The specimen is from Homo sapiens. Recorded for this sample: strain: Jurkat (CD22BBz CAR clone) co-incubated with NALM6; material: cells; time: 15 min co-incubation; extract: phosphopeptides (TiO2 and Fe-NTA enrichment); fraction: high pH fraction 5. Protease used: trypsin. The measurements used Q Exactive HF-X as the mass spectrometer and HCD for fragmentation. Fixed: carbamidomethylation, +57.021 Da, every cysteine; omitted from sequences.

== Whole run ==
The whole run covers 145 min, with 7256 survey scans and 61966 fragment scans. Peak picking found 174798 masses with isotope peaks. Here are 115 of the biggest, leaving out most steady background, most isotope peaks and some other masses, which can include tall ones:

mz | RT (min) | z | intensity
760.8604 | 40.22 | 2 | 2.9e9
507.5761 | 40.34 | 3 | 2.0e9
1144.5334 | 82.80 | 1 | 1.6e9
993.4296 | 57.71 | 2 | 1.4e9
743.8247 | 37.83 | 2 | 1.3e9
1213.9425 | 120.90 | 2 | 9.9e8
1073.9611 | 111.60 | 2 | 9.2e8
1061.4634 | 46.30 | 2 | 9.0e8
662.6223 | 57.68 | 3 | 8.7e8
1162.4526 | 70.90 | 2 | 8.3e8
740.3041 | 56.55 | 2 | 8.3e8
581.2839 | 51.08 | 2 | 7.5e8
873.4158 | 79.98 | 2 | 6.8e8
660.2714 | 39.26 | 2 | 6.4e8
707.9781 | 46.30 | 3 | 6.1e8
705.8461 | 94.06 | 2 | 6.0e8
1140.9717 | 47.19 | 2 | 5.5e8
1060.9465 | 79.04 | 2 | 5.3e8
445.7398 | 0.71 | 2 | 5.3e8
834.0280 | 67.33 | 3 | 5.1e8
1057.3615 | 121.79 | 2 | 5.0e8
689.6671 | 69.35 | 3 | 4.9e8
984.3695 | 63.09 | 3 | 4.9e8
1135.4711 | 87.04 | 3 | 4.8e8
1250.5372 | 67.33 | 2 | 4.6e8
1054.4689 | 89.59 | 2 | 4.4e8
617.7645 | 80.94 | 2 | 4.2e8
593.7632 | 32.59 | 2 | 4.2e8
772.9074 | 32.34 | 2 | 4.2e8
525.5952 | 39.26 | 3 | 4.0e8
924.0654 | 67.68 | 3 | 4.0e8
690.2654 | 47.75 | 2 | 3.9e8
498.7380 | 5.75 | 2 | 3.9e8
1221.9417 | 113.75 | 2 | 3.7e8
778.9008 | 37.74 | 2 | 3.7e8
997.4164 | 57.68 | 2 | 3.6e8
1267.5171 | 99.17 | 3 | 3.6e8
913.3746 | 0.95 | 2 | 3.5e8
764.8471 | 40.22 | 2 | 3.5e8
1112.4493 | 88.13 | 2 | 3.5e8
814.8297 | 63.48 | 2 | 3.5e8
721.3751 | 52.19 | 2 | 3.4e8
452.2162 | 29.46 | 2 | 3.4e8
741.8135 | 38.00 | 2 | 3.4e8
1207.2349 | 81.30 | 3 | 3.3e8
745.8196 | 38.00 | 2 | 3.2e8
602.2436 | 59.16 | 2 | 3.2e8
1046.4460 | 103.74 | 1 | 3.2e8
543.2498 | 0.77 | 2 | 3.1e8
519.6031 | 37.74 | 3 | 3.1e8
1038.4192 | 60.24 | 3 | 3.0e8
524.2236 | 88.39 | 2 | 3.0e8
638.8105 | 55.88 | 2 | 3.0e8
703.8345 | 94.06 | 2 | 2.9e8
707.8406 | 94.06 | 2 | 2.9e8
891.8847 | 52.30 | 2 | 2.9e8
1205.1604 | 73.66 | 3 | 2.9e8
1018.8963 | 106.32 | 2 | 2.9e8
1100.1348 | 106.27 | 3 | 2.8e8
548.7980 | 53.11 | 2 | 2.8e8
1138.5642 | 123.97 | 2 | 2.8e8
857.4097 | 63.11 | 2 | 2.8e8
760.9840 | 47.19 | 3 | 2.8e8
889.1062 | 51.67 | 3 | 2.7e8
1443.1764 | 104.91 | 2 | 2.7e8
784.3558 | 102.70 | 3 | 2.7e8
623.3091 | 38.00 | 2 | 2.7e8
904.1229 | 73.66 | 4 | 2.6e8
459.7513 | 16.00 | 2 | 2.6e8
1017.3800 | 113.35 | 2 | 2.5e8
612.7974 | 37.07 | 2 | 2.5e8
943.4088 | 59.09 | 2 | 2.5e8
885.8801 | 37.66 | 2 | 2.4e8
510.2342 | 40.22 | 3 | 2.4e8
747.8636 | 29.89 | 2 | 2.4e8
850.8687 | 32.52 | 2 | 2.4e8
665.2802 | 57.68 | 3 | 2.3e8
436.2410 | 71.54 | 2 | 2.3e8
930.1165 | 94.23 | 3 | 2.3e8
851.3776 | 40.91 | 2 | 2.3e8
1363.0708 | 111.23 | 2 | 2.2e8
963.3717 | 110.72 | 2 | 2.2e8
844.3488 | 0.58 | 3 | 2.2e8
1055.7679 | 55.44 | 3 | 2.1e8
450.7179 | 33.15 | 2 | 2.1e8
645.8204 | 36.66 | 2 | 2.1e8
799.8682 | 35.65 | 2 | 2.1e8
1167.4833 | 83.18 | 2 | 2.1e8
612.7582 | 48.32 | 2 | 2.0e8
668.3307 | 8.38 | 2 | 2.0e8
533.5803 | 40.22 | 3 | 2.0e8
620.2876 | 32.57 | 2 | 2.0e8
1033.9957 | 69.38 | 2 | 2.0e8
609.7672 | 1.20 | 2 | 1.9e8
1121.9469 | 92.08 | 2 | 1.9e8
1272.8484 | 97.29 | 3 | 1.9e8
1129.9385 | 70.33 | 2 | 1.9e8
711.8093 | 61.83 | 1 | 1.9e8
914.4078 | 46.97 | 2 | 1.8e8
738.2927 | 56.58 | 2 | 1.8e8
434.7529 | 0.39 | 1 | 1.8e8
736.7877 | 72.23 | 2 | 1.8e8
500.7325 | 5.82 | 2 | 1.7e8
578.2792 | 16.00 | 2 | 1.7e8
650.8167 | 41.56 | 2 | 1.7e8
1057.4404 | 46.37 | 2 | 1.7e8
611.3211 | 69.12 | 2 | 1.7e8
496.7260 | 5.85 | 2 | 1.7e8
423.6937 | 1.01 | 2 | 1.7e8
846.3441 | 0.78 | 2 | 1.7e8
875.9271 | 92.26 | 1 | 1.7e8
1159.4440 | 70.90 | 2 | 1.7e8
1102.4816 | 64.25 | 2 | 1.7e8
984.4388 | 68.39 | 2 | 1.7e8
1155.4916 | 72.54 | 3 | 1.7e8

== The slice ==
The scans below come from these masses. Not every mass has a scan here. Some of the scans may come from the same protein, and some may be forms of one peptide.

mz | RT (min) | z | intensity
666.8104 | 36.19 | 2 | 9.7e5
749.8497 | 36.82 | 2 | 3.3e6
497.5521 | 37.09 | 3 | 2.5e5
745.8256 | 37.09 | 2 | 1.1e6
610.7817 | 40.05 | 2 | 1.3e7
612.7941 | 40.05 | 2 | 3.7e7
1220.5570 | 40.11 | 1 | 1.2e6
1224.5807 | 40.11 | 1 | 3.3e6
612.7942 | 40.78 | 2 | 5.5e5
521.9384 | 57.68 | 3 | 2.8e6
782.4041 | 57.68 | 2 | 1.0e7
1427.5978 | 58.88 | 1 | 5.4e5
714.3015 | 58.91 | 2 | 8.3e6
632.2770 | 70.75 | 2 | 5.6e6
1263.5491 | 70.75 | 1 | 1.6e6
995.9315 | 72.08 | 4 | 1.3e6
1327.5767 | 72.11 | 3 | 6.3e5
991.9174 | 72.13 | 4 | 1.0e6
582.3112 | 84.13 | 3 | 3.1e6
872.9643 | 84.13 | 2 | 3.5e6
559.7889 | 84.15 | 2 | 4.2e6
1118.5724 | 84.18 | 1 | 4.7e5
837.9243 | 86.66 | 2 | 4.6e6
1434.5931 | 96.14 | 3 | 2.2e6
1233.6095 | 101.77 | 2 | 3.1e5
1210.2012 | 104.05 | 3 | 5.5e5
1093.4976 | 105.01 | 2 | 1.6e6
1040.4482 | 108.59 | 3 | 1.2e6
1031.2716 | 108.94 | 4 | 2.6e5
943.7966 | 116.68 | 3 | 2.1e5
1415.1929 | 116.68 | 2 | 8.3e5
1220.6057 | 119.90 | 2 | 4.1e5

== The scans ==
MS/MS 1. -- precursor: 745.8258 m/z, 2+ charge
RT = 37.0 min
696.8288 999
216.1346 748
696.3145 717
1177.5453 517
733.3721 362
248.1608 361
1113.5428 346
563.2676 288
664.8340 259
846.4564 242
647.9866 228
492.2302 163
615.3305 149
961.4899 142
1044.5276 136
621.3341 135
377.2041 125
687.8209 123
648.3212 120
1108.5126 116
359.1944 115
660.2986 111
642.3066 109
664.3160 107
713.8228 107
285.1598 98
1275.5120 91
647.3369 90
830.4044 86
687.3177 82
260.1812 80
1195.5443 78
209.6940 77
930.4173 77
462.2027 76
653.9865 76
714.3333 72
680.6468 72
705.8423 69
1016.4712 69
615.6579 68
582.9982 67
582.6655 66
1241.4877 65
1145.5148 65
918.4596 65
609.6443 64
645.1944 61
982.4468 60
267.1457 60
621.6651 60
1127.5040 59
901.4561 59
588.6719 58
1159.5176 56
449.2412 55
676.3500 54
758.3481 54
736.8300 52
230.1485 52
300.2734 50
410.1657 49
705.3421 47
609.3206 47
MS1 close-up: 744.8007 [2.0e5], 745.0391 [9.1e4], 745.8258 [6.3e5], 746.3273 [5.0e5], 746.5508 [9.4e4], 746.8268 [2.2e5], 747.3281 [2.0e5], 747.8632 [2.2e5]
Match: SKS[Phospho]M[Oxidation]DLGIADETK [high]
Protein: Partitioning defective 3 homolog (PARD3, Q8TEW0)
Peaks accounted for:
ion	m/z
b2	216.1346
y2-H2O	230.1485
y2	248.1608
y3-H2O	359.1944
y3	377.2041
y4	492.2302
y5	563.2676
b5	645.1944
b6-H3PO4	660.2986
y6	676.3500
precursor-CH4SO²⁺	713.8228
y7	733.3721
b8-H3PO4	830.4044
y8	846.4564
y9	961.4899
b10-H3PO4	1016.4712
y10-CH4SO	1044.5276
y10	1108.5126
b11-H3PO4	1145.5148
y11-H3PO4	1177.5453
y11	1275.5120

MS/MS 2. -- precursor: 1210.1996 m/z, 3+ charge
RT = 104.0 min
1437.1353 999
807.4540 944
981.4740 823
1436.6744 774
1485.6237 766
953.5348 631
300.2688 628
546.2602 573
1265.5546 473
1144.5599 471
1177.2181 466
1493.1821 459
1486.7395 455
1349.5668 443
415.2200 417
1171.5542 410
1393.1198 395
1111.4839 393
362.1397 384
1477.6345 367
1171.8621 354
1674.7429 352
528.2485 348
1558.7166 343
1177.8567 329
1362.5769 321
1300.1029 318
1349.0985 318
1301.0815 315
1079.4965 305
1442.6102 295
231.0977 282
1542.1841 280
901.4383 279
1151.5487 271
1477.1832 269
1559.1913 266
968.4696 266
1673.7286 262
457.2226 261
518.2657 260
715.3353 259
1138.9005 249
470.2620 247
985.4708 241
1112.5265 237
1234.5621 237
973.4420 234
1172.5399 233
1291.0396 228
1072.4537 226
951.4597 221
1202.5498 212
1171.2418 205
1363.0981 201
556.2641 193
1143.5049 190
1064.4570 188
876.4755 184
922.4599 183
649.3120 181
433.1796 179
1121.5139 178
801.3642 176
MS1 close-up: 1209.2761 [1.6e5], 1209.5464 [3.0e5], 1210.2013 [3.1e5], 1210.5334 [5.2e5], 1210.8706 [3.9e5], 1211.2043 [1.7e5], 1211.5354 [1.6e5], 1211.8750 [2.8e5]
Match: AITEMISWMNNVEHQTSDEDSVHS[Phospho]PSSASQVK[Label:2H(4)] [high]
Protein: Nesprin-2 (SYNE2, Q8WXH0)
Peaks accounted for:
ion	m/z
internal TEM	362.1397
b4	415.2200
a5	518.2657
b5-H2O	528.2485
b5	546.2602
y10²⁺	556.2641
y12²⁺	649.3120
y8	807.4540
y9-H3PO4	876.4755
y20-NH3²⁺	1111.4839
y23-H3PO4²⁺	1234.5621
y24-H3PO4²⁺	1300.1029
y24²⁺	1349.0985
b24-H3PO4²⁺	1362.5769
y25-H3PO4²⁺	1393.1198
y26-H3PO4²⁺	1436.6744
y26²⁺	1485.6237
y27-H3PO4²⁺	1493.1821
y27²⁺	1542.1841
y15-H3PO4	1558.7166
y30-H3PO4²⁺	1673.7286

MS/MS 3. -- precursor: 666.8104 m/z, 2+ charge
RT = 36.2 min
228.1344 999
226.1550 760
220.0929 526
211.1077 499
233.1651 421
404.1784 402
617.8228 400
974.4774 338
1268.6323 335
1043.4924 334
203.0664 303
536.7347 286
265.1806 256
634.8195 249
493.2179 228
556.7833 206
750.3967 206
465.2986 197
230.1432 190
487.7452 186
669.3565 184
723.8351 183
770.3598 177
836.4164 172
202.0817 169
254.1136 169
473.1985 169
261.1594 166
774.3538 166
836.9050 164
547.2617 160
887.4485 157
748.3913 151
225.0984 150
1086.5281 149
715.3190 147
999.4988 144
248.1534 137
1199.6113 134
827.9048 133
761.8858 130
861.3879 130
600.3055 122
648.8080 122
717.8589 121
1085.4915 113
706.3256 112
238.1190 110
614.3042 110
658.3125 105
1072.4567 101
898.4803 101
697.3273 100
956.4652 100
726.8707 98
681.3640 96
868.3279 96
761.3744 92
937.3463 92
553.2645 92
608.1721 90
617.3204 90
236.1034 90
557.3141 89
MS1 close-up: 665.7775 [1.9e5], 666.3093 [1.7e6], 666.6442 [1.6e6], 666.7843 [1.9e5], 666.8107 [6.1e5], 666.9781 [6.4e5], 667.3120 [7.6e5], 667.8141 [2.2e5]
Match: FLSHS[Phospho]TDSLNK[Label:2H(4)] [high]
Protein: A-kinase anchor protein 13 (AKAP13, Q12802)
Peaks accounted for:
ion	m/z
a2	233.1651
y2-NH3	248.1534
b2	261.1594
y2	265.1806
y4	465.2986
y9-H3PO4²⁺	487.7452
y8²⁺	493.2179
y9²⁺	536.7347
precursor-H3PO4²⁺	617.8228
y6	681.3640
y7-H3PO4	750.3967
b7	868.3279
y8-H3PO4	887.4485
b8-H2O	937.3463
y9-H3PO4	974.4774
y9	1072.4567

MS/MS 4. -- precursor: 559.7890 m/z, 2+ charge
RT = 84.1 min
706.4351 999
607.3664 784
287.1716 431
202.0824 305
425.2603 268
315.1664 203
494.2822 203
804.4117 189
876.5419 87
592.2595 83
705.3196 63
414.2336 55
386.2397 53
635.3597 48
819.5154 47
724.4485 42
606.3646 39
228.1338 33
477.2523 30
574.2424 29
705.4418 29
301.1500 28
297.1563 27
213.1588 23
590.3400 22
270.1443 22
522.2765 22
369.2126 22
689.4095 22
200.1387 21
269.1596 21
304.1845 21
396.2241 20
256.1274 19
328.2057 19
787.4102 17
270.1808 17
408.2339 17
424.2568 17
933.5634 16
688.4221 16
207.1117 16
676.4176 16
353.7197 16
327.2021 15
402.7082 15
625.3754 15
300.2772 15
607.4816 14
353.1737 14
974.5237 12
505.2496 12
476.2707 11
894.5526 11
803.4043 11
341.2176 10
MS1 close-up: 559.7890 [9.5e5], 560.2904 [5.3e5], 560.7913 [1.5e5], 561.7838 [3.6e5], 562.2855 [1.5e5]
Match: SGGIVIS[Phospho]PFR[Label:13C(6)] [very high]
Protein: Coiled-coil domain-containing protein 6 (CCDC6, Q16204)
Peaks accounted for:
ion	m/z
b3	202.0824
internal IV	213.1588
internal GGI	228.1338
internal GIV	270.1808
a4	287.1716
b4-H2O	297.1563
y5-H3PO4²⁺	304.1845
b4	315.1664
internal GGIV	327.2021
y2	328.2057
y5²⁺	353.1737
y6-H3PO4²⁺	353.7197
a5	386.2397
b5-H2O	396.2241
y6²⁺	402.7082
y3-NH3	408.2339
b5	414.2336
y3	425.2603
y4-H3PO4	494.2822
y4-H2O	574.2424
y4	592.2595
y5-H3PO4	607.3664
y6-H3PO4	706.4351
y6	804.4117
y7-H3PO4	819.5154
y8-H3PO4	876.5419
y9-H3PO4	933.5634
y8	974.5237

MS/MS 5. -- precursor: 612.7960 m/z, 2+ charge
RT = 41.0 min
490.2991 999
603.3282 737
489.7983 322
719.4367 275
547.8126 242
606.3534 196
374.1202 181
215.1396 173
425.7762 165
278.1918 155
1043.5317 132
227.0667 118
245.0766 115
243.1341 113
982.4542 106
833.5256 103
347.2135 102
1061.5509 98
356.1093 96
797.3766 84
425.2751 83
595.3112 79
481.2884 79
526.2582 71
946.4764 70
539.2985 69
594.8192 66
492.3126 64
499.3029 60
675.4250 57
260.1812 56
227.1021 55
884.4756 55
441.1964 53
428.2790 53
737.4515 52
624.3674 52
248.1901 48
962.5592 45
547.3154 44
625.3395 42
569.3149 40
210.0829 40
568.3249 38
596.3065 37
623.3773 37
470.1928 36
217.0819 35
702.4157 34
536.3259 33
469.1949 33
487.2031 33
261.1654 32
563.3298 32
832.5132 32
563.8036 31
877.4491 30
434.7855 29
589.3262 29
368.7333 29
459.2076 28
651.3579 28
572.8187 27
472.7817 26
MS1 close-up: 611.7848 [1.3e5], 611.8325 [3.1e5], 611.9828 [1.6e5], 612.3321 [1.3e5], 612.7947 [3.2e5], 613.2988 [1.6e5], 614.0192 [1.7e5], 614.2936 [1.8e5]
Match: LEGQGDVPT[Phospho]PK[Label:2H(4)] [low]
Protein: Protein SGT1 homolog (SUGT1, Q9Y2Z0), if the peptide is right
Peaks accounted for:
ion	m/z
a2	215.1396
b2	243.1341
y2	248.1901
y4-H3PO4	428.2790
y4	526.2582
precursor-H3PO4²⁺	563.8036
y7	797.3766
y9-H3PO4	884.4756
y9	982.4542

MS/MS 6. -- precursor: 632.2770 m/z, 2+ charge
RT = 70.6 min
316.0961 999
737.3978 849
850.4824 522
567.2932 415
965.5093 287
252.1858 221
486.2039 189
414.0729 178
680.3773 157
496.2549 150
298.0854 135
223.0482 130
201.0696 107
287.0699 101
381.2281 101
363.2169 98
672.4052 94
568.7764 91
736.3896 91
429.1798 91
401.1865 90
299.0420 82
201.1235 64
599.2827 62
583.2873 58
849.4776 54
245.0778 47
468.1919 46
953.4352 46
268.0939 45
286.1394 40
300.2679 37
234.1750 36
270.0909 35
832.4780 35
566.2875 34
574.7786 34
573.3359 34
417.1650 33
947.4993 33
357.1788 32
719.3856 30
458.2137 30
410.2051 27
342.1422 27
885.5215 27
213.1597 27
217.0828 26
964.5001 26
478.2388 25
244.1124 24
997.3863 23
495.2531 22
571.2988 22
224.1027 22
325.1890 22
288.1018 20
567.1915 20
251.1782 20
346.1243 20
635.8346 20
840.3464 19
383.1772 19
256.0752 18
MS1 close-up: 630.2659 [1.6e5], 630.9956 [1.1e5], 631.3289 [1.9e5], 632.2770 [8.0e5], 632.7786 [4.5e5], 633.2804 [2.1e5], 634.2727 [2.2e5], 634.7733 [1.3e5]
Match: S[Phospho]MDLGIADETK[Label:2H(4)] [very high]
Protein: Partitioning defective 3 homolog (PARD3, Q8TEW0)
Peaks accounted for:
ion	m/z
b2-H3PO4	201.0696
internal DE-CO	217.0828
y2-H2O	234.1750
internal DE	245.0778
y2	252.1858
internal DLG	286.1394
b3-H3PO4	316.0961
internal DET	346.1243
internal GIAD	357.1788
y3-H2O	363.2169
y3	381.2281
b3	414.0729
internal ADET	417.1650
b4-H3PO4	429.1798
b5-H3PO4	486.2039
y4	496.2549
y5	567.2932
precursor-H3PO4²⁺	583.2873
b6-H3PO4	599.2827
y6	680.3773
y7-H2O	719.3856
y7	737.3978
y8-H2O	832.4780
y8	850.4824
y9-H2O	947.4993
y9	965.5093

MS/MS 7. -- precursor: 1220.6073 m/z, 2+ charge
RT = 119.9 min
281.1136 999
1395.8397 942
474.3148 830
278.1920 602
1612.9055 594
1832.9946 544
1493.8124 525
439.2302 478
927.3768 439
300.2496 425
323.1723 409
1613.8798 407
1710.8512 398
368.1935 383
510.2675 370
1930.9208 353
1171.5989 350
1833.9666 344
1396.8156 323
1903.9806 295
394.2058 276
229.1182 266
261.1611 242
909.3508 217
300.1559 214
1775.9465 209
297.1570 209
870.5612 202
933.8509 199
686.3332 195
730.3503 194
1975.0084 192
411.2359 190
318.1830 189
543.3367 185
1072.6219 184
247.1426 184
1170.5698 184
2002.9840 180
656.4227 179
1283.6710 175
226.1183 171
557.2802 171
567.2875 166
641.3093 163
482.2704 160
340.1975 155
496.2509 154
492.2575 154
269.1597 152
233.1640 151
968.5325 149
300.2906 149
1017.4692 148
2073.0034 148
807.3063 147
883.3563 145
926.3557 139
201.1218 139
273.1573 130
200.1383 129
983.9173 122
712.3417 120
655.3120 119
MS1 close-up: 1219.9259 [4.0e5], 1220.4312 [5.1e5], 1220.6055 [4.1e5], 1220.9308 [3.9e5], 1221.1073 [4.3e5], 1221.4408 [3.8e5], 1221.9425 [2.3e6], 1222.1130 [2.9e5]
Match: GPAAAAAGYGCPLLSDLTLS[Phospho]PVPR[Label:13C(6)] [very high]
Protein: Transcription factor Gibbin (AHDC1, Q5TGY3)
Peaks accounted for:
ion	m/z
internal LS	201.1218
b3	226.1183
internal DL	229.1182
y2-NH3	261.1611
a4	269.1597
y2	278.1920
b4	297.1570
a5	340.1975
b5	368.1935
a6	411.2359
b6	439.2302
y4	474.3148
a7	482.2704
b7-H2O	492.2575
b7	510.2675
y5-H3PO4	543.3367
b8	567.2875
y5	641.3093
y6-H3PO4	656.4227
b9-H2O	712.3417
b9	730.3503
y8-H3PO4	870.5612
y8	968.5325
y10-H3PO4	1072.6219
y10	1170.5698
precursor-H3PO4²⁺	1171.5989
y11	1283.6710
y13-H3PO4	1395.8397
y13	1493.8124
y15-H3PO4	1612.9055
y15	1710.8512
y16-H3PO4	1775.9465
y17-H3PO4	1832.9946
y18-H3PO4	1903.9806
y17	1930.9208
y19-H3PO4	1975.0084
y19	2073.0034

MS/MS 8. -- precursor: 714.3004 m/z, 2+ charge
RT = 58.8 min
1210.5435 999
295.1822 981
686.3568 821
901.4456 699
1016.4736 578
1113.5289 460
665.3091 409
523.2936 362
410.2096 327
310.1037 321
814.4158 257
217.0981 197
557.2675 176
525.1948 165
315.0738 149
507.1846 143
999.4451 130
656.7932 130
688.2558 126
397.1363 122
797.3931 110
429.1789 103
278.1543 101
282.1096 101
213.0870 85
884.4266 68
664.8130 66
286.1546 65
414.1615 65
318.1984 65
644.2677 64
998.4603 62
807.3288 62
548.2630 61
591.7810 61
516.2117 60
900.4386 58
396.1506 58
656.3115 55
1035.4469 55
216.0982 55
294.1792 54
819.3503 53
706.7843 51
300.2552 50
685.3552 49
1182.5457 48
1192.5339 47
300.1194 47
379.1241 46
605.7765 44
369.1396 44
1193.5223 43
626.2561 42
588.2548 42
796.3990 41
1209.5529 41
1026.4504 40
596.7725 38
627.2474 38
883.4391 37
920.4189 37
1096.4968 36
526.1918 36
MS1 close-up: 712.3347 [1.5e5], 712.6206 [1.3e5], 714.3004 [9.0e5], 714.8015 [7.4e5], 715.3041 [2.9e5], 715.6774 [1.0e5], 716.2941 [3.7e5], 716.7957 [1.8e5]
Match: FS[Phospho]PDSQYIDNR[Label:13C(6)] [very high]
Protein: Partitioning defective 3 homolog (PARD3, Q8TEW0)
Peaks accounted for:
ion	m/z
internal PD	213.0870
internal SQ	216.0982
b2-H3PO4	217.0981
y2-NH3	278.1543
internal PDS-H2O	282.1096
y2	295.1822
internal PDS	300.1194
b2	315.0738
y3	410.2096
b4-H3PO4	429.1789
b5-H3PO4	516.2117
y4	523.2936
y9-H2O²⁺	548.2630
y9²⁺	557.2675
y10-H3PO4²⁺	591.7810
b6-H3PO4	644.2677
precursor-H3PO4²⁺	665.3091
y5	686.3568
y6-H2O	796.3990
y6-NH3	797.3931
b7-H3PO4	807.3288
y6	814.4158
y7-H2O	883.4391
y7-NH3	884.4266
y7	901.4456
b8-H3PO4	920.4189
y8-H2O	998.4603
y8-NH3	999.4451
y8	1016.4736
b9-H3PO4	1035.4469
y9-NH3	1096.4968
y9	1113.5289
y10-H3PO4	1182.5457

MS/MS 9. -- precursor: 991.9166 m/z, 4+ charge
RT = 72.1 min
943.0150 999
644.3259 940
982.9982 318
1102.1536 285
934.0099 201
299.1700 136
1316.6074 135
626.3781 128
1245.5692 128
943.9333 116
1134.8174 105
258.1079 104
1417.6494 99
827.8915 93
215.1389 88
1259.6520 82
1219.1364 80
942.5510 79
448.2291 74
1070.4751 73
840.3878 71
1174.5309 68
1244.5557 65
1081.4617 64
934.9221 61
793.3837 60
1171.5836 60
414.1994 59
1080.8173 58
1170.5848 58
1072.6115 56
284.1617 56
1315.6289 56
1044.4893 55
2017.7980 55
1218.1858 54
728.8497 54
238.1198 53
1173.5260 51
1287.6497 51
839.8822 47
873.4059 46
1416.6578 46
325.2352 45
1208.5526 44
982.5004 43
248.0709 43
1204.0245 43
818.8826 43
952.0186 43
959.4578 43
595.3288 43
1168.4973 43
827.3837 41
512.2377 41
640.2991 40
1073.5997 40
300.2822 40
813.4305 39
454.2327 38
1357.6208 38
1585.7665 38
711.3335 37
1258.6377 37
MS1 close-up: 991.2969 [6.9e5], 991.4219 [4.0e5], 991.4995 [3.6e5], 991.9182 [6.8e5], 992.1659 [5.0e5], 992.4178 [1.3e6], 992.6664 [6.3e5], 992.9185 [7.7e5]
Match: LTSCTPGLEDEKEAS[Phospho]ENETDM[Oxidation]EDPREIQTDSWR [low]; LTSCTPGLEDEKEASENET[Phospho]DM[Oxidation]EDPREIQTDSWR [very low]
Protein: Nesprin-2 (SYNE2, Q8WXH0)
Peaks accounted for (top candidate):
ion	m/z
b2	215.1389
b3-H2O	284.1617
y3	448.2291
internal PGLED	512.2377
y10²⁺	644.3259
y13²⁺	839.8822
y13²⁺ isotope	840.3878
b9	959.4578
b29³⁺	1134.8174
y29³⁺	1168.4973
y20-H3PO4²⁺	1204.0245
y10	1287.6497

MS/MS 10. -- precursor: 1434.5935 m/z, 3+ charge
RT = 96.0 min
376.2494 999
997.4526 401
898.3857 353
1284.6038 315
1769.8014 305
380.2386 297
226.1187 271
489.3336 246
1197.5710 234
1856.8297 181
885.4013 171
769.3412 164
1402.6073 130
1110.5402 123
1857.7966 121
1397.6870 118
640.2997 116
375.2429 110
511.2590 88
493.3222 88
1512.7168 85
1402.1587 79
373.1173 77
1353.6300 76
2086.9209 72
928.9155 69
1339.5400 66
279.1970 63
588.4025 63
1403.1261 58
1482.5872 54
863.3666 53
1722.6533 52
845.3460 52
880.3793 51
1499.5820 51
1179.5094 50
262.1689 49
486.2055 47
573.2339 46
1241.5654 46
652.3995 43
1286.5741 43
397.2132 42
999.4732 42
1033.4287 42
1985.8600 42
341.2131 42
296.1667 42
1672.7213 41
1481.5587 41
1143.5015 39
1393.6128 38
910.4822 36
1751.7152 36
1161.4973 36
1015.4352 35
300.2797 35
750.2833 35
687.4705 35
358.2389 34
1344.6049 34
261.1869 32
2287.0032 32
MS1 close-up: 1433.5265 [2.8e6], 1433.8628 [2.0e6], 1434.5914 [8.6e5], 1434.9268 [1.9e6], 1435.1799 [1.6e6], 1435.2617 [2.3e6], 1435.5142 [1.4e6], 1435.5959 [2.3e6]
Match: LSSSEETESTQCCPGS[Phospho]PVAQTESPCDLSSIVEEENTDR[Label:13C(6)] [very high]
Protein: A-kinase anchor protein 13 (AKAP13, Q12802)
Peaks accounted for:
ion	m/z
y2	296.1667
internal PCD	373.1173
y3	397.2132
internal PCDL	486.2055
y4	511.2590
internal PCDLS	573.2339
y5	640.2997
y6	769.3412
b8-H2O	845.3460
b8	863.3666
y7-H2O	880.3793
y15²⁺	885.4013
y7	898.3857
y16²⁺	928.9155
y8	997.4526
b10-H2O	1033.4287
y9	1110.5402
y20²⁺	1143.5015
b11-H2O	1161.4973
b11	1179.5094
y10	1197.5710
y22²⁺	1241.5654
y11	1284.6038
b12	1339.5400
y25-NH3²⁺	1393.6128
y12	1397.6870
b13-H2O	1481.5587
b13	1499.5820
y13	1512.7168
b16-H3PO4	1722.6533
y15	1769.8014
y16	1856.8297
y17	1985.8600
y18	2086.9209

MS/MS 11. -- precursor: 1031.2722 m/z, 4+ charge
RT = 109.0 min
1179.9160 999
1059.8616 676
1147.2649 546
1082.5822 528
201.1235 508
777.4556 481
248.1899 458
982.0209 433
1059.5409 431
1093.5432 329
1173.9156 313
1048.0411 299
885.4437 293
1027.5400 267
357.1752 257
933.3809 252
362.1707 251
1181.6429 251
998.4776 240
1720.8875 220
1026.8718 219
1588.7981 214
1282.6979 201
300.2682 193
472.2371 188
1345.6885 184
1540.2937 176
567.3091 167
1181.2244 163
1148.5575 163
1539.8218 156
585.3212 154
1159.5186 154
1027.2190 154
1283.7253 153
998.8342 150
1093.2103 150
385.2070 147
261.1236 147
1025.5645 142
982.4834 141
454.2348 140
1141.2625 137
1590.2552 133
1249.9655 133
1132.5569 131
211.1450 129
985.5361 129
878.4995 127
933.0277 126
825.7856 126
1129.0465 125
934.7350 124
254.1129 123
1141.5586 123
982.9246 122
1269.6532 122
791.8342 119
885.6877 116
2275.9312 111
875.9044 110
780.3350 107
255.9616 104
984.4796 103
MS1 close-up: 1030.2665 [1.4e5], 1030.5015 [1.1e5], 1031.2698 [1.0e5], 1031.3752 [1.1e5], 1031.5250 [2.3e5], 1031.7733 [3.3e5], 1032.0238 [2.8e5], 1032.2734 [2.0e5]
Match: TVSSPIPYTPS[Phospho]PSSSR[Label:13C(6)]PISPGLSYASHTVGFTPPTSLTR[Label:13C(6)] [very low]; TVSSPIPYTPSPSSSR[Label:13C(6)]PIS[Phospho]PGLSYASHTVGFTPPTSLTR[Label:13C(6)] [very low]; TVSSPIPYTPSPS[Phospho]SSR[Label:13C(6)]PISPGLSYASHTVGFTPPTSLTR[Label:13C(6)] [very low]; TVSSPIPYTPSPSS[Phospho]SR[Label:13C(6)]PISPGLSYASHTVGFTPPTSLTR[Label:13C(6)] [very low]
Protein: Coiled-coil domain-containing protein 6 (CCDC6, Q16204), if the peptide is right
Peaks accounted for (top candidate):
ion	m/z
b2	201.1235
b4-H2O	357.1752
internal PYT	362.1707
internal SSPI	385.2070
b5-H2O	454.2348
b5	472.2371
b6-H2O	567.3091
b6	585.3212
y7	777.4556
y8	878.4995
y9	1025.5645
y20²⁺	1048.0411
y30³⁺	1059.5409
y10	1082.5822
y31³⁺	1093.2103
y31³⁺ isotope	1093.5432
y33³⁺	1179.9160
y11	1181.6429
y35³⁺	1249.9655
y12	1282.6979
y30-H3PO4²⁺	1539.8218
y29²⁺	1540.2937
y30²⁺	1588.7981

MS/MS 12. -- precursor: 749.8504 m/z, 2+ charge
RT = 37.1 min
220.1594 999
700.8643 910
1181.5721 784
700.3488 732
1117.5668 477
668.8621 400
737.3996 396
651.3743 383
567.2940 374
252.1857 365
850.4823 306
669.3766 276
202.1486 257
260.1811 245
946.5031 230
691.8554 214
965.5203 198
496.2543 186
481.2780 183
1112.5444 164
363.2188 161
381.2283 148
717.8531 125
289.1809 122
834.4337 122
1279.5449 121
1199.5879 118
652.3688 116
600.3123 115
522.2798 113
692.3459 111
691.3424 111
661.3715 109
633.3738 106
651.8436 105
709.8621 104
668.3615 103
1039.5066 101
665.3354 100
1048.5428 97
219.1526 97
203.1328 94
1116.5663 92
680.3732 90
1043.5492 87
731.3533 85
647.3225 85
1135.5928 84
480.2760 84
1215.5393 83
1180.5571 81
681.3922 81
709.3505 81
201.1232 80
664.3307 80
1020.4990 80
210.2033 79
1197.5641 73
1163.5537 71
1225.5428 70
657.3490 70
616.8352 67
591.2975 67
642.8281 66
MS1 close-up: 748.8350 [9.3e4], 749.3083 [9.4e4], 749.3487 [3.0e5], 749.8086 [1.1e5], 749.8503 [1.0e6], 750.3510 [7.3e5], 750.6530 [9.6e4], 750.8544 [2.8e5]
Compared with scan 6, the neutral mass is about 235.15 Da heavier. Recurring here: that scan's y2, y3, y4, y5, y6, y7 and y8.
Match: SK[Label:2H(4)]S[Phospho]M[Oxidation]DLGIADETK[Label:2H(4)] [very high]
Protein: Partitioning defective 3 homolog (PARD3, Q8TEW0)
Peaks accounted for:
ion	m/z
b2-H2O	202.1486
b2-NH3	203.1328
b2	220.1594
y2	252.1857
b3-H3PO4	289.1809
y3-H2O	363.2188
y3	381.2283
y4	496.2543
y5	567.2940
y12-H3PO4²⁺	657.3490
b6-H3PO4	664.3307
y6	680.3732
precursor-H3PO4²⁺	700.8643
precursor-CH4SO²⁺	717.8531
y7	737.3996
b8-H3PO4	834.4337
y8	850.4823
b10-H3PO4	1020.4990
y10-CH4SO	1048.5428
y10	1112.5444
y11-H3PO4	1181.5721
y11-CH4SO	1215.5393
y11	1279.5449

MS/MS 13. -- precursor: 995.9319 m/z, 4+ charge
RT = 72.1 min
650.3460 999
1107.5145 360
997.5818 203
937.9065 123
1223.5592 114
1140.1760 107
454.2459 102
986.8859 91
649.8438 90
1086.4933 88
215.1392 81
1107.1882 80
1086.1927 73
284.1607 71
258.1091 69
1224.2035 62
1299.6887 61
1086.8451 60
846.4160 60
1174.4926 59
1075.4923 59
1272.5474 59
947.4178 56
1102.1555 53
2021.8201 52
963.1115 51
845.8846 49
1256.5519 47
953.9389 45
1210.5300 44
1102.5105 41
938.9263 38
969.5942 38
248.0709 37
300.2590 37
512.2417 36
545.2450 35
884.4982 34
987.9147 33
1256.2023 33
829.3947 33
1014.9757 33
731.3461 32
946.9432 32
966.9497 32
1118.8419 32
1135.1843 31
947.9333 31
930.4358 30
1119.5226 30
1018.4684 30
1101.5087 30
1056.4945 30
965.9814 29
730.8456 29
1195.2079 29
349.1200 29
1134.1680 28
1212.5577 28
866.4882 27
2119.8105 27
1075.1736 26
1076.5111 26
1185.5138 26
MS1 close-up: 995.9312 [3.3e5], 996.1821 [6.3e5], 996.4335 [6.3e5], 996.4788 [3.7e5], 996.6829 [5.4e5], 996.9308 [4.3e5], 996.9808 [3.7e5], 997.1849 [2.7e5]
Match: LTSCT[Phospho]PGLEDEK[Label:2H(4)]EASENETDM[Oxidation]EDPR[Label:13C(6)]EIQTDSWR[Label:13C(6)] [low]; LTS[Phospho]CTPGLEDEK[Label:2H(4)]EASENETDM[Oxidation]EDPR[Label:13C(6)]EIQTDSWR[Label:13C(6)] [very low]; LTSCTPGLEDEK[Label:2H(4)]EAS[Phospho]ENETDM[Oxidation]EDPR[Label:13C(6)]EIQTDSWR[Label:13C(6)] [very low]
Protein: Nesprin-2 (SYNE2, Q8WXH0)
Peaks accounted for (top candidate):
ion	m/z
b2	215.1392
b3-H2O	284.1607
internal TSC	349.1200
y3	454.2459
y8-NH3²⁺	512.2417
b5-H3PO4	545.2450
y10²⁺	650.3460
y13²⁺	845.8846
y15²⁺	953.9389
y16²⁺	1018.4684
y17²⁺	1075.4923
y19-H2O²⁺	1174.4926
b11-H3PO4	1185.5138
y20-NH3²⁺	1210.5300
y31³⁺	1256.2023
y10	1299.6887

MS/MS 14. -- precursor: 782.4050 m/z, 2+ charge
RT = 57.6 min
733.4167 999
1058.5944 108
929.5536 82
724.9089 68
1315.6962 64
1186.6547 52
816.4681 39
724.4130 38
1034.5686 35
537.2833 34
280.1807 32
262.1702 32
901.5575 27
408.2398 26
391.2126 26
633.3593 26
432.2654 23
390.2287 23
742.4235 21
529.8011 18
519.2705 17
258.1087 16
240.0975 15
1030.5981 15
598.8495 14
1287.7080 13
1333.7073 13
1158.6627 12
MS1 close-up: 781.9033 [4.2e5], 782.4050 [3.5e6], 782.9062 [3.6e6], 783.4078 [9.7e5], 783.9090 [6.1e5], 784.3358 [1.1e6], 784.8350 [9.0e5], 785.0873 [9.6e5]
Match: SLS[Phospho]R[Label:13C(6)]PSSLIEQEK[Label:2H(4)] [high]; S[Phospho]LSR[Label:13C(6)]PSSLIEQEK[Label:2H(4)] [very low]
Protein: A-kinase anchor protein 13 (AKAP13, Q12802)
Peaks accounted for (top candidate):
ion	m/z
internal EQ-H2O	240.0975
internal EQ	258.1087
y2-H2O	262.1702
y2	280.1807
y3-H2O	390.2287
y3-NH3	391.2126
y3	408.2398
b4-H3PO4	432.2654
y4-H2O	519.2705
b10-H3PO4²⁺	529.8011
y4	537.2833
y10²⁺	598.8495
y11-H3PO4²⁺	633.3593
precursor-H3PO4²⁺	733.4167
b8-H3PO4	816.4681
b9-H3PO4	929.5536
y9	1034.5686
b10-H3PO4	1058.5944
b11-H3PO4	1186.6547
b12-H3PO4	1315.6962

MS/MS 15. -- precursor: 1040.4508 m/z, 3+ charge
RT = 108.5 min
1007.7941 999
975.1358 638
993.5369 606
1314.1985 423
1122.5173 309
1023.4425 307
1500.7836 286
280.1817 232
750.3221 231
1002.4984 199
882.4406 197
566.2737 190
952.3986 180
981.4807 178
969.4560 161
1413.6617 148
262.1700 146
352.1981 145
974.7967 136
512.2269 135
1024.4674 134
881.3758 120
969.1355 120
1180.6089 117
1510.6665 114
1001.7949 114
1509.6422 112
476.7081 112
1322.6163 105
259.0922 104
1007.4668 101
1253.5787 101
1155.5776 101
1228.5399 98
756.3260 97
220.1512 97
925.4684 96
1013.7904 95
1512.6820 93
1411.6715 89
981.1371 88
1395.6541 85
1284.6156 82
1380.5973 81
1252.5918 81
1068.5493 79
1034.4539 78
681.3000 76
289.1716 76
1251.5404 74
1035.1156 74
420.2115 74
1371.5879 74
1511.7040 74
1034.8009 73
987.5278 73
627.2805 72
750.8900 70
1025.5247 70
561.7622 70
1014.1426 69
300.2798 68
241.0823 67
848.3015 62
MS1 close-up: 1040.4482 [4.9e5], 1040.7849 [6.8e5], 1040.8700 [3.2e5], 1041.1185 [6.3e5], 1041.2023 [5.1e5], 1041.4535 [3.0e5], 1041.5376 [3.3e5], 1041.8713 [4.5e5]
Match: R[Label:13C(6)]GS[Phospho]MSYLAAVEEEVEESSVK[Label:2H(4)]S[Phospho]DNGDEK[Label:2H(4)] [high]; R[Label:13C(6)]GSMS[Phospho]YLAAVEEEVEESSVK[Label:2H(4)]S[Phospho]DNGDEK[Label:2H(4)] [very low]
Protein: Nesprin-2 (SYNE2, Q8WXH0)
Peaks accounted for (top candidate):
ion	m/z
b2	220.1512
internal EE-H2O	241.0823
internal EE	259.0922
y2-H2O	262.1700
y2	280.1817
b3-H3PO4	289.1716
b4-H3PO4	420.2115
b8²⁺	476.7081
b9²⁺	512.2269
b10²⁺	561.7622
y5	566.2737
y11²⁺	627.2805
y6	681.3000
y7-H3PO4	750.3221
y13²⁺	756.3260
y7	848.3015
b7	881.3758
y8-H3PO4	882.4406
b9-H3PO4	925.4684
b8	952.3986
precursor-H3PO4³⁺	1007.7941
b9	1023.4425
precursor-H2O³⁺	1034.4539
y10-H3PO4	1068.5493
b10	1122.5173
y11-H3PO4	1155.5776
b22-H3PO4²⁺	1228.5399
y23-H3PO4²⁺	1252.5918
y12-H3PO4	1284.6156
b25-H3PO4²⁺	1371.5879
b12	1380.5973
b13-H3PO4	1411.6715
y13-H3PO4	1413.6617
b13	1509.6422

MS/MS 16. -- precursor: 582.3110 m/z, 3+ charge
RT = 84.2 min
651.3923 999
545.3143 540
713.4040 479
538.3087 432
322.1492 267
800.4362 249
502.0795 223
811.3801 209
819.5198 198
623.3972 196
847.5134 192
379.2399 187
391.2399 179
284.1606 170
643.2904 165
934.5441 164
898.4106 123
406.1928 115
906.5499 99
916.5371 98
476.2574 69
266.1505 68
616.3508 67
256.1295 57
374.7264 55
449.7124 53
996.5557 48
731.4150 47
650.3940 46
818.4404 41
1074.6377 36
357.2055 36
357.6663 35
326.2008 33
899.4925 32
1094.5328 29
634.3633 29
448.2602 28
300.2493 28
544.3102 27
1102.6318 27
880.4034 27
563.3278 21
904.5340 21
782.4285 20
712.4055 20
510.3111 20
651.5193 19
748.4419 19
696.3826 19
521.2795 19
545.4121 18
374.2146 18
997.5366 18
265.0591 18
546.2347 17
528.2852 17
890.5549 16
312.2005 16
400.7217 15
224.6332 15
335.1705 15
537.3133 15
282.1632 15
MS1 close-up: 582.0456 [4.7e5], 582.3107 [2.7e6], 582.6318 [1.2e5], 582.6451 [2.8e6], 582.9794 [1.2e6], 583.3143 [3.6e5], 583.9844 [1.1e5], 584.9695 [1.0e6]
Match: R[Label:13C(6)]IDFIPVSPAPS[Phospho]PTR[Label:13C(6)] [very high]
Protein: PPP2R1A-PPP2R2A-interacting phosphatase regulator 1 (PABIR1, Q96E09)
Peaks accounted for:
ion	m/z
y4-H3PO4²⁺	224.6332
internal SPA	256.1295
internal PS[Phospho]	265.0591
internal PAP	266.1505
internal PVS	284.1606
y5²⁺	322.1492
b5²⁺	326.2008
y7-H3PO4²⁺	357.2055
y6²⁺	357.6663
b3-NH3	374.2146
b6²⁺	374.7264
y3	379.2399
b3	391.2399
y8-H3PO4²⁺	400.7217
y7²⁺	406.1928
y4-H3PO4	448.2602
y8²⁺	449.7124
a4	510.3111
b4-NH3	521.2795
b4	538.3087
y5-H3PO4	545.3143
y4	546.2347
y6-H3PO4	616.3508
a5	623.3972
b5-NH3	634.3633
y5	643.2904
b5	651.3923
y7-H3PO4	713.4040
b6-NH3	731.4150
b6	748.4419
y8-H3PO4	800.4362
y7	811.3801
a7	819.5198
b7	847.5134
y8-H2O	880.4034
y8	898.4106
a8	906.5499
b8-H2O	916.5371
b8	934.5441
y10-H3PO4	996.5557
a10	1074.6377
y10	1094.5328
b10	1102.6318

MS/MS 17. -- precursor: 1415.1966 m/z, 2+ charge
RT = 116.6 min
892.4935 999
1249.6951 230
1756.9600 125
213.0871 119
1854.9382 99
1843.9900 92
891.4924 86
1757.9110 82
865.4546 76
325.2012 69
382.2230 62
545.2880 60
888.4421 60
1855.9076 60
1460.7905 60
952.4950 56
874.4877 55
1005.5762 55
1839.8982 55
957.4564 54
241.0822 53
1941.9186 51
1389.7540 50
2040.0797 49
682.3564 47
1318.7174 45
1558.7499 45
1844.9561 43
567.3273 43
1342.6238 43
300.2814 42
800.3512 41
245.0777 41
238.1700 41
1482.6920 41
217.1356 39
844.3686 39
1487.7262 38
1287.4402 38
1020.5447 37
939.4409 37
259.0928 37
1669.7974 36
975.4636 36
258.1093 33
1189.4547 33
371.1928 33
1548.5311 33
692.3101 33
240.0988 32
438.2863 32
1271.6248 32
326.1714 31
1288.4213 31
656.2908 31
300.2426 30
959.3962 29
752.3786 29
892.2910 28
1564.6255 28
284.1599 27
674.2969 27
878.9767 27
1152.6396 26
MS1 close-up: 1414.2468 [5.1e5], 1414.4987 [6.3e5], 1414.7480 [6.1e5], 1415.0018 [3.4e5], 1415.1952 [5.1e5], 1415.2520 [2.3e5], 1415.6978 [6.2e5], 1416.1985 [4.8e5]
Match: VSTTTDSPVSPAQAAS[Phospho]PFIPLDELSSK[Label:2H(4)] [very high]
Protein: PPP2R1A-PPP2R2A-interacting phosphatase regulator 1 (PABIR1, Q96E09)
Peaks accounted for:
ion	m/z
y2	238.1700
internal DE	245.0777
internal SPV	284.1599
y3	325.2012
internal PLD	326.1714
b4-H2O	371.1928
y4	438.2863
y5	567.3273
b7-H2O	674.2969
y6	682.3564
b7	692.3101
y8-H2O	874.4877
y17-H3PO4²⁺	878.9767
b9	888.4421
y8	892.4935
b10-H2O	957.4564
b10	975.4636
y9	1005.5762
y20-H3PO4²⁺	1020.5447
y10	1152.6396
y11	1249.6951
b13	1271.6248
y12-H3PO4	1318.7174
y13-H3PO4	1389.7540
y14-H3PO4	1460.7905
b16-H3PO4	1482.6920
y13	1487.7262
y14	1558.7499
y15-NH3	1669.7974
y17-H3PO4	1756.9600
b19-H3PO4	1839.8982
y18-H3PO4	1843.9900
y17	1854.9382
y20-H3PO4	2040.0797

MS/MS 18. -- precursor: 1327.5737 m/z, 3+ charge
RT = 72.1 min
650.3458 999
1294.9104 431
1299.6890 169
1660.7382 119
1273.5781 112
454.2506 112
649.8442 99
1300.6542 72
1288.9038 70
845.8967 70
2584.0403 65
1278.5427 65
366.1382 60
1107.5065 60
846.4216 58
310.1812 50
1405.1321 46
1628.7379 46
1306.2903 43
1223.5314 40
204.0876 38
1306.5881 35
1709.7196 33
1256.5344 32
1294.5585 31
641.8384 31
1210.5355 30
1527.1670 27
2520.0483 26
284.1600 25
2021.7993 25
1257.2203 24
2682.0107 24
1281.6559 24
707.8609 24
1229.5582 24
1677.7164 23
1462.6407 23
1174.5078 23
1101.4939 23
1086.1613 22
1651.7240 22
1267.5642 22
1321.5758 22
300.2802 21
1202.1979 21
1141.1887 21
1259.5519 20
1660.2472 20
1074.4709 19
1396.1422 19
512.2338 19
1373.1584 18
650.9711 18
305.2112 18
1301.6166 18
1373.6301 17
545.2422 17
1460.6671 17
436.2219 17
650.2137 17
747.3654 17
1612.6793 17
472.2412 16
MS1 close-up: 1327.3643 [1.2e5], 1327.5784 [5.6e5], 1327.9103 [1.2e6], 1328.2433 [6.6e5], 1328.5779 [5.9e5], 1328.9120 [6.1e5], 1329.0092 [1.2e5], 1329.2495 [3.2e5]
Match: LTSCTPGLEDEK[Label:2H(4)]EAS[Phospho]ENETDM[Oxidation]EDPR[Label:13C(6)]EIQTDSWR[Label:13C(6)] [moderate]; LTSCTPGLEDEK[Label:2H(4)]EASENET[Phospho]DM[Oxidation]EDPR[Label:13C(6)]EIQTDSWR[Label:13C(6)] [very low]
Protein: Nesprin-2 (SYNE2, Q8WXH0)
Peaks accounted for (top candidate):
ion	m/z
b3-H2O	284.1600
y3	454.2506
internal EIQT	472.2412
internal PGLED	512.2338
b5-H2O	545.2422
y10-NH3²⁺	641.8384
y10²⁺	650.3458
y11²⁺	707.8609
y13²⁺	845.8967
b10	1074.4709
y19-H3PO4²⁺	1174.5078
y10-H2O	1281.6559
precursor-H3PO4³⁺	1294.9104
y10	1299.6890
precursor-H2O³⁺	1321.5758
y23-H3PO4²⁺	1405.1321
y24-H3PO4²⁺	1462.6407
y25-H3PO4²⁺	1527.1670
y28-H3PO4²⁺	1660.7382
y28²⁺	1709.7196
b23-H3PO4	2584.0403
b23	2682.0107

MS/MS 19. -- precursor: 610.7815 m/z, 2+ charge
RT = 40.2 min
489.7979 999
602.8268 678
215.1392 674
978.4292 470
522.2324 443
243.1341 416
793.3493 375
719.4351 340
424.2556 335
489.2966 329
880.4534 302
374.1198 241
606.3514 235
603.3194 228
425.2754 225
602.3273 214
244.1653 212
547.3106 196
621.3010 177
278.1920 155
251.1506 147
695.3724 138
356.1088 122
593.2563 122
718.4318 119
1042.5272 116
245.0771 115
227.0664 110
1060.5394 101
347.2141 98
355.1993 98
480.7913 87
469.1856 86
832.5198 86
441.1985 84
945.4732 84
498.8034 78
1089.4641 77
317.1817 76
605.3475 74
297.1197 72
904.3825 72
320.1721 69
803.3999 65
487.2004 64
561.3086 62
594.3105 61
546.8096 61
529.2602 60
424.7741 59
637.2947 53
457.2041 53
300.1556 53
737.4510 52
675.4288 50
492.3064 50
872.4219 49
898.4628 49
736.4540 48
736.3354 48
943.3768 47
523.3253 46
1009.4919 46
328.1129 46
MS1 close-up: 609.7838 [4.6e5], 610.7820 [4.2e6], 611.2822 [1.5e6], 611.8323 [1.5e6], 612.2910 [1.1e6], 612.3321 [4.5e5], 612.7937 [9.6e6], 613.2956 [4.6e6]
Match: LEGQGDVPT[Phospho]PK [very high]
Protein: Protein SGT1 homolog (SUGT1, Q9Y2Z0)
Peaks accounted for:
ion	m/z
a2	215.1392
b2	243.1341
y2	244.1653
b3	300.1556
y4-H3PO4	424.2556
y4	522.2324
y5-H3PO4	523.3253
y5	621.3010
y7-H3PO4	695.3724
y7	793.3493
y9-H3PO4	880.4534
y8-NH3	904.3825
y9	978.4292
y10-H3PO4	1009.4919
y10-H2O	1089.4641

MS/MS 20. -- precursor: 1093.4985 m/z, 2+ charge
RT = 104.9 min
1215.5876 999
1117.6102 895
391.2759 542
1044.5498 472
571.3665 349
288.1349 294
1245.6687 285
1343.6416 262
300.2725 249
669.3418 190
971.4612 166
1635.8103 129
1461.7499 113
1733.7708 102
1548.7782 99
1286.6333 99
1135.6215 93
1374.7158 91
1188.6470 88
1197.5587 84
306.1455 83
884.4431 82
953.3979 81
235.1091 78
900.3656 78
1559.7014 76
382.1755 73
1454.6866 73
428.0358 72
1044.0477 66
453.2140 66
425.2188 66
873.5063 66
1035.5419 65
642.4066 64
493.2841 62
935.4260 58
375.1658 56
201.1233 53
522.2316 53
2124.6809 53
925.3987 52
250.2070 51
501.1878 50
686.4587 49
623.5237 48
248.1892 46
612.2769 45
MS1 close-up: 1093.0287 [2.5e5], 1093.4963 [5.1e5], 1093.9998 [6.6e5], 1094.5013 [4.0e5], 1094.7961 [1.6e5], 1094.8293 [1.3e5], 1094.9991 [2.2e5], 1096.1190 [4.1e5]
Match: ASFFSSSEGAPFSGSAPT[Phospho]PLR[Label:13C(6)] [very high]
Protein: Transcription factor Gibbin (AHDC1, Q5TGY3)
Peaks accounted for:
ion	m/z
internal SF	235.1091
b3-H2O	288.1349
b3	306.1455
internal SFF	382.1755
y3	391.2759
a4	425.2188
b4	453.2140
b5-H2O	522.2316
y5-H3PO4	571.3665
y6-H3PO4	642.4066
y5	669.3418
y8	884.4431
b9	900.3656
b10-H2O	953.3979
y9	971.4612
y11-H3PO4	1117.6102
y12-H3PO4	1188.6470
y11-H2O	1197.5587
y11	1215.5876
y13-H3PO4	1245.6687
y12	1286.6333
y13	1343.6416
y14-H3PO4	1374.7158
y14-H2O	1454.6866
y15-H3PO4	1461.7499
y16-H3PO4	1548.7782
y15	1559.7014
y17-H3PO4	1635.8103
y17	1733.7708

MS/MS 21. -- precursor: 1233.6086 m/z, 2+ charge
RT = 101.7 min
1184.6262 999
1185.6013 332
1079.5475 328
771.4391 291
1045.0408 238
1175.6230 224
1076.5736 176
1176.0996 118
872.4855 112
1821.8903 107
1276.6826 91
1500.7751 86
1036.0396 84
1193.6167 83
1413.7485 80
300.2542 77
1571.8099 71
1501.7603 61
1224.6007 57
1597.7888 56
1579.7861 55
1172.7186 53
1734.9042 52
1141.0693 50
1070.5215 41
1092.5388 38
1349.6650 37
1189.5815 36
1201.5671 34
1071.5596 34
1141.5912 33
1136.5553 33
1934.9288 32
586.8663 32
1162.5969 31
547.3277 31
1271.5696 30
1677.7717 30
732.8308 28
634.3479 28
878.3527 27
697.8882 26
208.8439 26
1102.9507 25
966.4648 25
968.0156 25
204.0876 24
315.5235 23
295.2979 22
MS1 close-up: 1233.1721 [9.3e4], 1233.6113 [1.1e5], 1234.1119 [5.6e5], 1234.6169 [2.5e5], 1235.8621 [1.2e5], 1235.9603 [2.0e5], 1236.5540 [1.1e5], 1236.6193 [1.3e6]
Match: PIS[Phospho]PGLSYASHTVGFTPPTSLTR [very high]
Protein: Coiled-coil domain-containing protein 6 (CCDC6, Q16204)
Peaks accounted for:
ion	m/z
b6-H3PO4	547.3277
b7-H3PO4	634.3479
y7	771.4391
y8	872.4855
y18²⁺	968.0156
y20-H2O²⁺	1036.0396
y20²⁺	1045.0408
y10	1076.5736
y21-H3PO4²⁺	1079.5475
b11-H3PO4	1092.5388
y11	1175.6230
precursor-H3PO4²⁺	1184.6262
b12-H3PO4	1193.6167
precursor-H2O²⁺	1224.6007
y12	1276.6826
b14-H3PO4	1349.6650
y13	1413.7485
y14	1500.7751
y15	1571.8099
b16-H3PO4	1597.7888
b16-H2O	1677.7717
y16	1734.9042
y17	1821.8903

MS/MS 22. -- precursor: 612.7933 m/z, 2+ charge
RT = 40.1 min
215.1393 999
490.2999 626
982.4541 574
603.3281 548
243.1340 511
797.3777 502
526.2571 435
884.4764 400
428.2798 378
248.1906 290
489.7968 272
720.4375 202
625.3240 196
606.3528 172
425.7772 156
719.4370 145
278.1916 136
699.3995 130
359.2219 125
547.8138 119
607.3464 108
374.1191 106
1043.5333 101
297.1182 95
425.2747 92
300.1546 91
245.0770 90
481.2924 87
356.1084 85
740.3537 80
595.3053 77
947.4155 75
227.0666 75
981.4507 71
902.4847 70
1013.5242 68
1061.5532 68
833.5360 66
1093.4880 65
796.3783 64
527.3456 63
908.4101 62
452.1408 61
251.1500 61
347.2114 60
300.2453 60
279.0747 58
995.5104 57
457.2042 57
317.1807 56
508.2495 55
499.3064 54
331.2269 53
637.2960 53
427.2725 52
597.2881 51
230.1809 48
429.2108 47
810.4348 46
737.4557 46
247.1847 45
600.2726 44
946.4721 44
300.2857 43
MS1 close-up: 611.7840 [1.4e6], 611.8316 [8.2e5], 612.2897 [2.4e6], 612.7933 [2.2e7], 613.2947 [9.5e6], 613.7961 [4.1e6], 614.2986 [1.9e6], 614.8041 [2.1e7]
Against scan 19, the neutral mass is about 4.02 Da heavier. Shared peaks include scan 19's b2 and b3. Shifted by that mass: scan 19's y2 to 248.1906, y4 to 526.2571, y5 to 625.3240, y7 to 797.3777, y9 to 982.4541.
Match: LEGQGDVPT[Phospho]PK[Label:2H(4)] [very high]
Protein: Protein SGT1 homolog (SUGT1, Q9Y2Z0)
Peaks accounted for:
ion	m/z
a2	215.1393
y2-H2O	230.1809
b2	243.1340
y2	248.1906
internal PT[Phospho]	279.0747
b3	300.1546
y3-H3PO4	331.2269
y4-H3PO4	428.2798
y3	429.2108
y4-H2O	508.2495
y4	526.2571
y5-H3PO4	527.3456
b6	600.2726
y5	625.3240
y7-H3PO4	699.3995
y6	740.3537
b8	796.3783
y7	797.3777
y9-H3PO4	884.4764
y8-NH3	908.4101
y9	982.4541
y10-H3PO4	1013.5242
y10-H2O	1093.4880

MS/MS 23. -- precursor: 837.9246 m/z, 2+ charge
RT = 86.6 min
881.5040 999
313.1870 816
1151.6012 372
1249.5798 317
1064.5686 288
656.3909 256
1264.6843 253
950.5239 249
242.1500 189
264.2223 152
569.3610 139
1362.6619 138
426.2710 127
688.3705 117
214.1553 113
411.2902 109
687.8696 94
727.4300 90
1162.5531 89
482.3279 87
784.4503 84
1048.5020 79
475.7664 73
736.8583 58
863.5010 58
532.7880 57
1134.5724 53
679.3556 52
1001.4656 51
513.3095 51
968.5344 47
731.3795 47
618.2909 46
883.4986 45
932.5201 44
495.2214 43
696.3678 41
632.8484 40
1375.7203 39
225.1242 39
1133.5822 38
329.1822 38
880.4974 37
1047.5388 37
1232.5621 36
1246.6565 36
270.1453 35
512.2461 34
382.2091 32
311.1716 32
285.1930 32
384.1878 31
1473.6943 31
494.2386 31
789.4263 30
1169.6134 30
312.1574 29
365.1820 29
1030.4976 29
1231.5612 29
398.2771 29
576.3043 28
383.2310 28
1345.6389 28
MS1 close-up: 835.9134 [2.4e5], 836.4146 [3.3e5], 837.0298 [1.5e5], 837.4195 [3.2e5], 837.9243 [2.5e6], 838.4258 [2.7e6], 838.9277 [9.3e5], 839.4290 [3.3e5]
Match: ALQLSNS[Phospho]PGASSAFLK[Label:2H(4)] [very high]
Protein: A-kinase anchor protein 13 (AKAP13, Q12802)
Peaks accounted for:
ion	m/z
internal LQ-CO	214.1553
internal LQ	242.1500
y2	264.2223
a3	285.1930
internal QLS-H2O	311.1716
b3	313.1870
internal QLS	329.1822
a4	398.2771
y3	411.2902
b4	426.2710
y10-H3PO4²⁺	475.7664
y4	482.3279
y11-H3PO4²⁺	532.7880
y5	569.3610
y12-H3PO4²⁺	576.3043
y13-H3PO4²⁺	632.8484
y6	656.3909
b7-H3PO4	696.3678
y7	727.4300
y14-H2O²⁺	736.8583
y8	784.4503
y9-H2O	863.5010
y9	881.5040
y10-H3PO4	950.5239
y10-H2O	1030.4976
y10	1048.5020
y11-H3PO4	1064.5686
y12-H3PO4	1151.6012
y11	1162.5531
y12-H2O	1231.5612
y12-NH3	1232.5621
y12	1249.5798
y13-H3PO4	1264.6843
y13-NH3	1345.6389
y13	1362.6619
y14-NH3	1473.6943

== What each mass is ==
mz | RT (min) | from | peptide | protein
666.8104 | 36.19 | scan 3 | FLSHS[Phospho]TDSLNK[Label:2H(4)] | AKAP13
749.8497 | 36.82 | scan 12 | SK[Label:2H(4)]S[Phospho]M[Oxidation]DLGIADETK[Label:2H(4)] | PARD3
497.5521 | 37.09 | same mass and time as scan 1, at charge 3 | SKS[Phospho]M[Oxidation]DLGIADETK | PARD3
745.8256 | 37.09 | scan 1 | SKS[Phospho]M[Oxidation]DLGIADETK | PARD3
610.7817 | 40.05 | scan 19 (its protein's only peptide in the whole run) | LEGQGDVPT[Phospho]PK | SUGT1 (rests on one peptide)
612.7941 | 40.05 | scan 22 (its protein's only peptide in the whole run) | LEGQGDVPT[Phospho]PK[Label:2H(4)] | SUGT1 (rests on one peptide)
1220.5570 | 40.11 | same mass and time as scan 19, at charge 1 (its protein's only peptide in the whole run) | LEGQGDVPT[Phospho]PK | SUGT1 (rests on one peptide)
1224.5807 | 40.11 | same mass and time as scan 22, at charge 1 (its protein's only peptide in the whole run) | LEGQGDVPT[Phospho]PK[Label:2H(4)] | SUGT1 (rests on one peptide)
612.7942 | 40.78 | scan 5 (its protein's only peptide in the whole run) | LEGQGDVPT[Phospho]PK[Label:2H(4)] (only a guess) | SUGT1, if the peptide is right (rests on one peptide)
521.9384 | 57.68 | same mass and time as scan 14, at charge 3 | SLS[Phospho]R[Label:13C(6)]PSSLIEQEK[Label:2H(4)] (site uncertain) | AKAP13
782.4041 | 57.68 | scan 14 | SLS[Phospho]R[Label:13C(6)]PSSLIEQEK[Label:2H(4)] (site uncertain) | AKAP13
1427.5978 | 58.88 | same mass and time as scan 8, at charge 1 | FS[Phospho]PDSQYIDNR[Label:13C(6)] | PARD3
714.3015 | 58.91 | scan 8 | FS[Phospho]PDSQYIDNR[Label:13C(6)] | PARD3
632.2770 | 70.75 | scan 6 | S[Phospho]MDLGIADETK[Label:2H(4)] | PARD3
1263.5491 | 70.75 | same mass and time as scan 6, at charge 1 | S[Phospho]MDLGIADETK[Label:2H(4)] | PARD3
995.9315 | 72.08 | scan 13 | LTSCT[Phospho]PGLEDEK[Label:2H(4)]EASENETDM[Oxidation]EDPR[Label:13C(6)]EIQTDSWR[Label:13C(6)] (site uncertain) | SYNE2
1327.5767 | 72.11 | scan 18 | LTSCTPGLEDEK[Label:2H(4)]EAS[Phospho]ENETDM[Oxidation]EDPR[Label:13C(6)]EIQTDSWR[Label:13C(6)] (site uncertain) | SYNE2
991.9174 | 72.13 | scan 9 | LTSCTPGLEDEKEAS[Phospho]ENETDM[Oxidation]EDPREIQTDSWR (site uncertain) | SYNE2
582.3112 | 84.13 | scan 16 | R[Label:13C(6)]IDFIPVSPAPS[Phospho]PTR[Label:13C(6)] | PABIR1
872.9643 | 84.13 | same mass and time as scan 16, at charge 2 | R[Label:13C(6)]IDFIPVSPAPS[Phospho]PTR[Label:13C(6)] | PABIR1
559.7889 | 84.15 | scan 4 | SGGIVIS[Phospho]PFR[Label:13C(6)] | CCDC6
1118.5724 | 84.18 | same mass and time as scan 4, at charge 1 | SGGIVIS[Phospho]PFR[Label:13C(6)] | CCDC6
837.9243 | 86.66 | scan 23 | ALQLSNS[Phospho]PGASSAFLK[Label:2H(4)] | AKAP13
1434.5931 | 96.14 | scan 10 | LSSSEETESTQCCPGS[Phospho]PVAQTESPCDLSSIVEEENTDR[Label:13C(6)] | AKAP13
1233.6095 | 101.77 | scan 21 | PIS[Phospho]PGLSYASHTVGFTPPTSLTR | CCDC6
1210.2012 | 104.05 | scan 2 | AITEMISWMNNVEHQTSDEDSVHS[Phospho]PSSASQVK[Label:2H(4)] | SYNE2
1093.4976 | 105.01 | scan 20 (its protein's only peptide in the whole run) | ASFFSSSEGAPFSGSAPT[Phospho]PLR[Label:13C(6)] | AHDC1 (rests on one peptide)
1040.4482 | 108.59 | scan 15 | R[Label:13C(6)]GS[Phospho]MSYLAAVEEEVEESSVK[Label:2H(4)]S[Phospho]DNGDEK[Label:2H(4)] (site uncertain) | SYNE2
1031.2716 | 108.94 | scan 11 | TVSSPIPYTPS[Phospho]PSSSR[Label:13C(6)]PISPGLSYASHTVGFTPPTSLTR[Label:13C(6)] (only a guess) | CCDC6, if the peptide is right
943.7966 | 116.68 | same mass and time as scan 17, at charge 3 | VSTTTDSPVSPAQAAS[Phospho]PFIPLDELSSK[Label:2H(4)] | PABIR1
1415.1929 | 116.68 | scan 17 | VSTTTDSPVSPAQAAS[Phospho]PFIPLDELSSK[Label:2H(4)] | PABIR1
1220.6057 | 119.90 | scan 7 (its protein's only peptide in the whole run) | GPAAAAAGYGCPLLSDLTLS[Phospho]PVPR[Label:13C(6)] | AHDC1 (rests on one peptide)

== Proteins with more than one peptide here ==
- Scans 1, 6, 8 and 12: 3 peptides of Partitioning defective 3 homolog (PARD3, Q8TEW0). These scans cover residues 382-392 and 850-862 of its 1356 residues.
- Scans 2, 9, 13, 15 and 18: 3 peptides of Nesprin-2 (SYNE2, Q8WXH0). These scans cover residues 4106-4132, 5064-5095 and 6347-6379 of its 6885 residues.
- Scans 3, 10, 14 and 23: 4 peptides of A-kinase anchor protein 13 (AKAP13, Q12802). These scans cover residues 330-367, 977-992, 1925-1935 and 2561-2573 of its 2813 residues.
- Scans 4 and 21: 2 peptides of Coiled-coil domain-containing protein 6 (CCDC6, Q16204). These scans cover residues 46-55 and 365-387 of its 474 residues. Scan 11 may belong here too.
- Scans 7 and 20: 2 peptides of Transcription factor Gibbin (AHDC1, Q5TGY3). These scans cover residues 1035-1055 and 1530-1553 of its 1603 residues.
- Scans 16 and 17: 2 peptides of PPP2R1A-PPP2R2A-interacting phosphatase regulator 1 (PABIR1, Q96E09). These scans cover residues 136-150 and 261-287 of its 287 residues.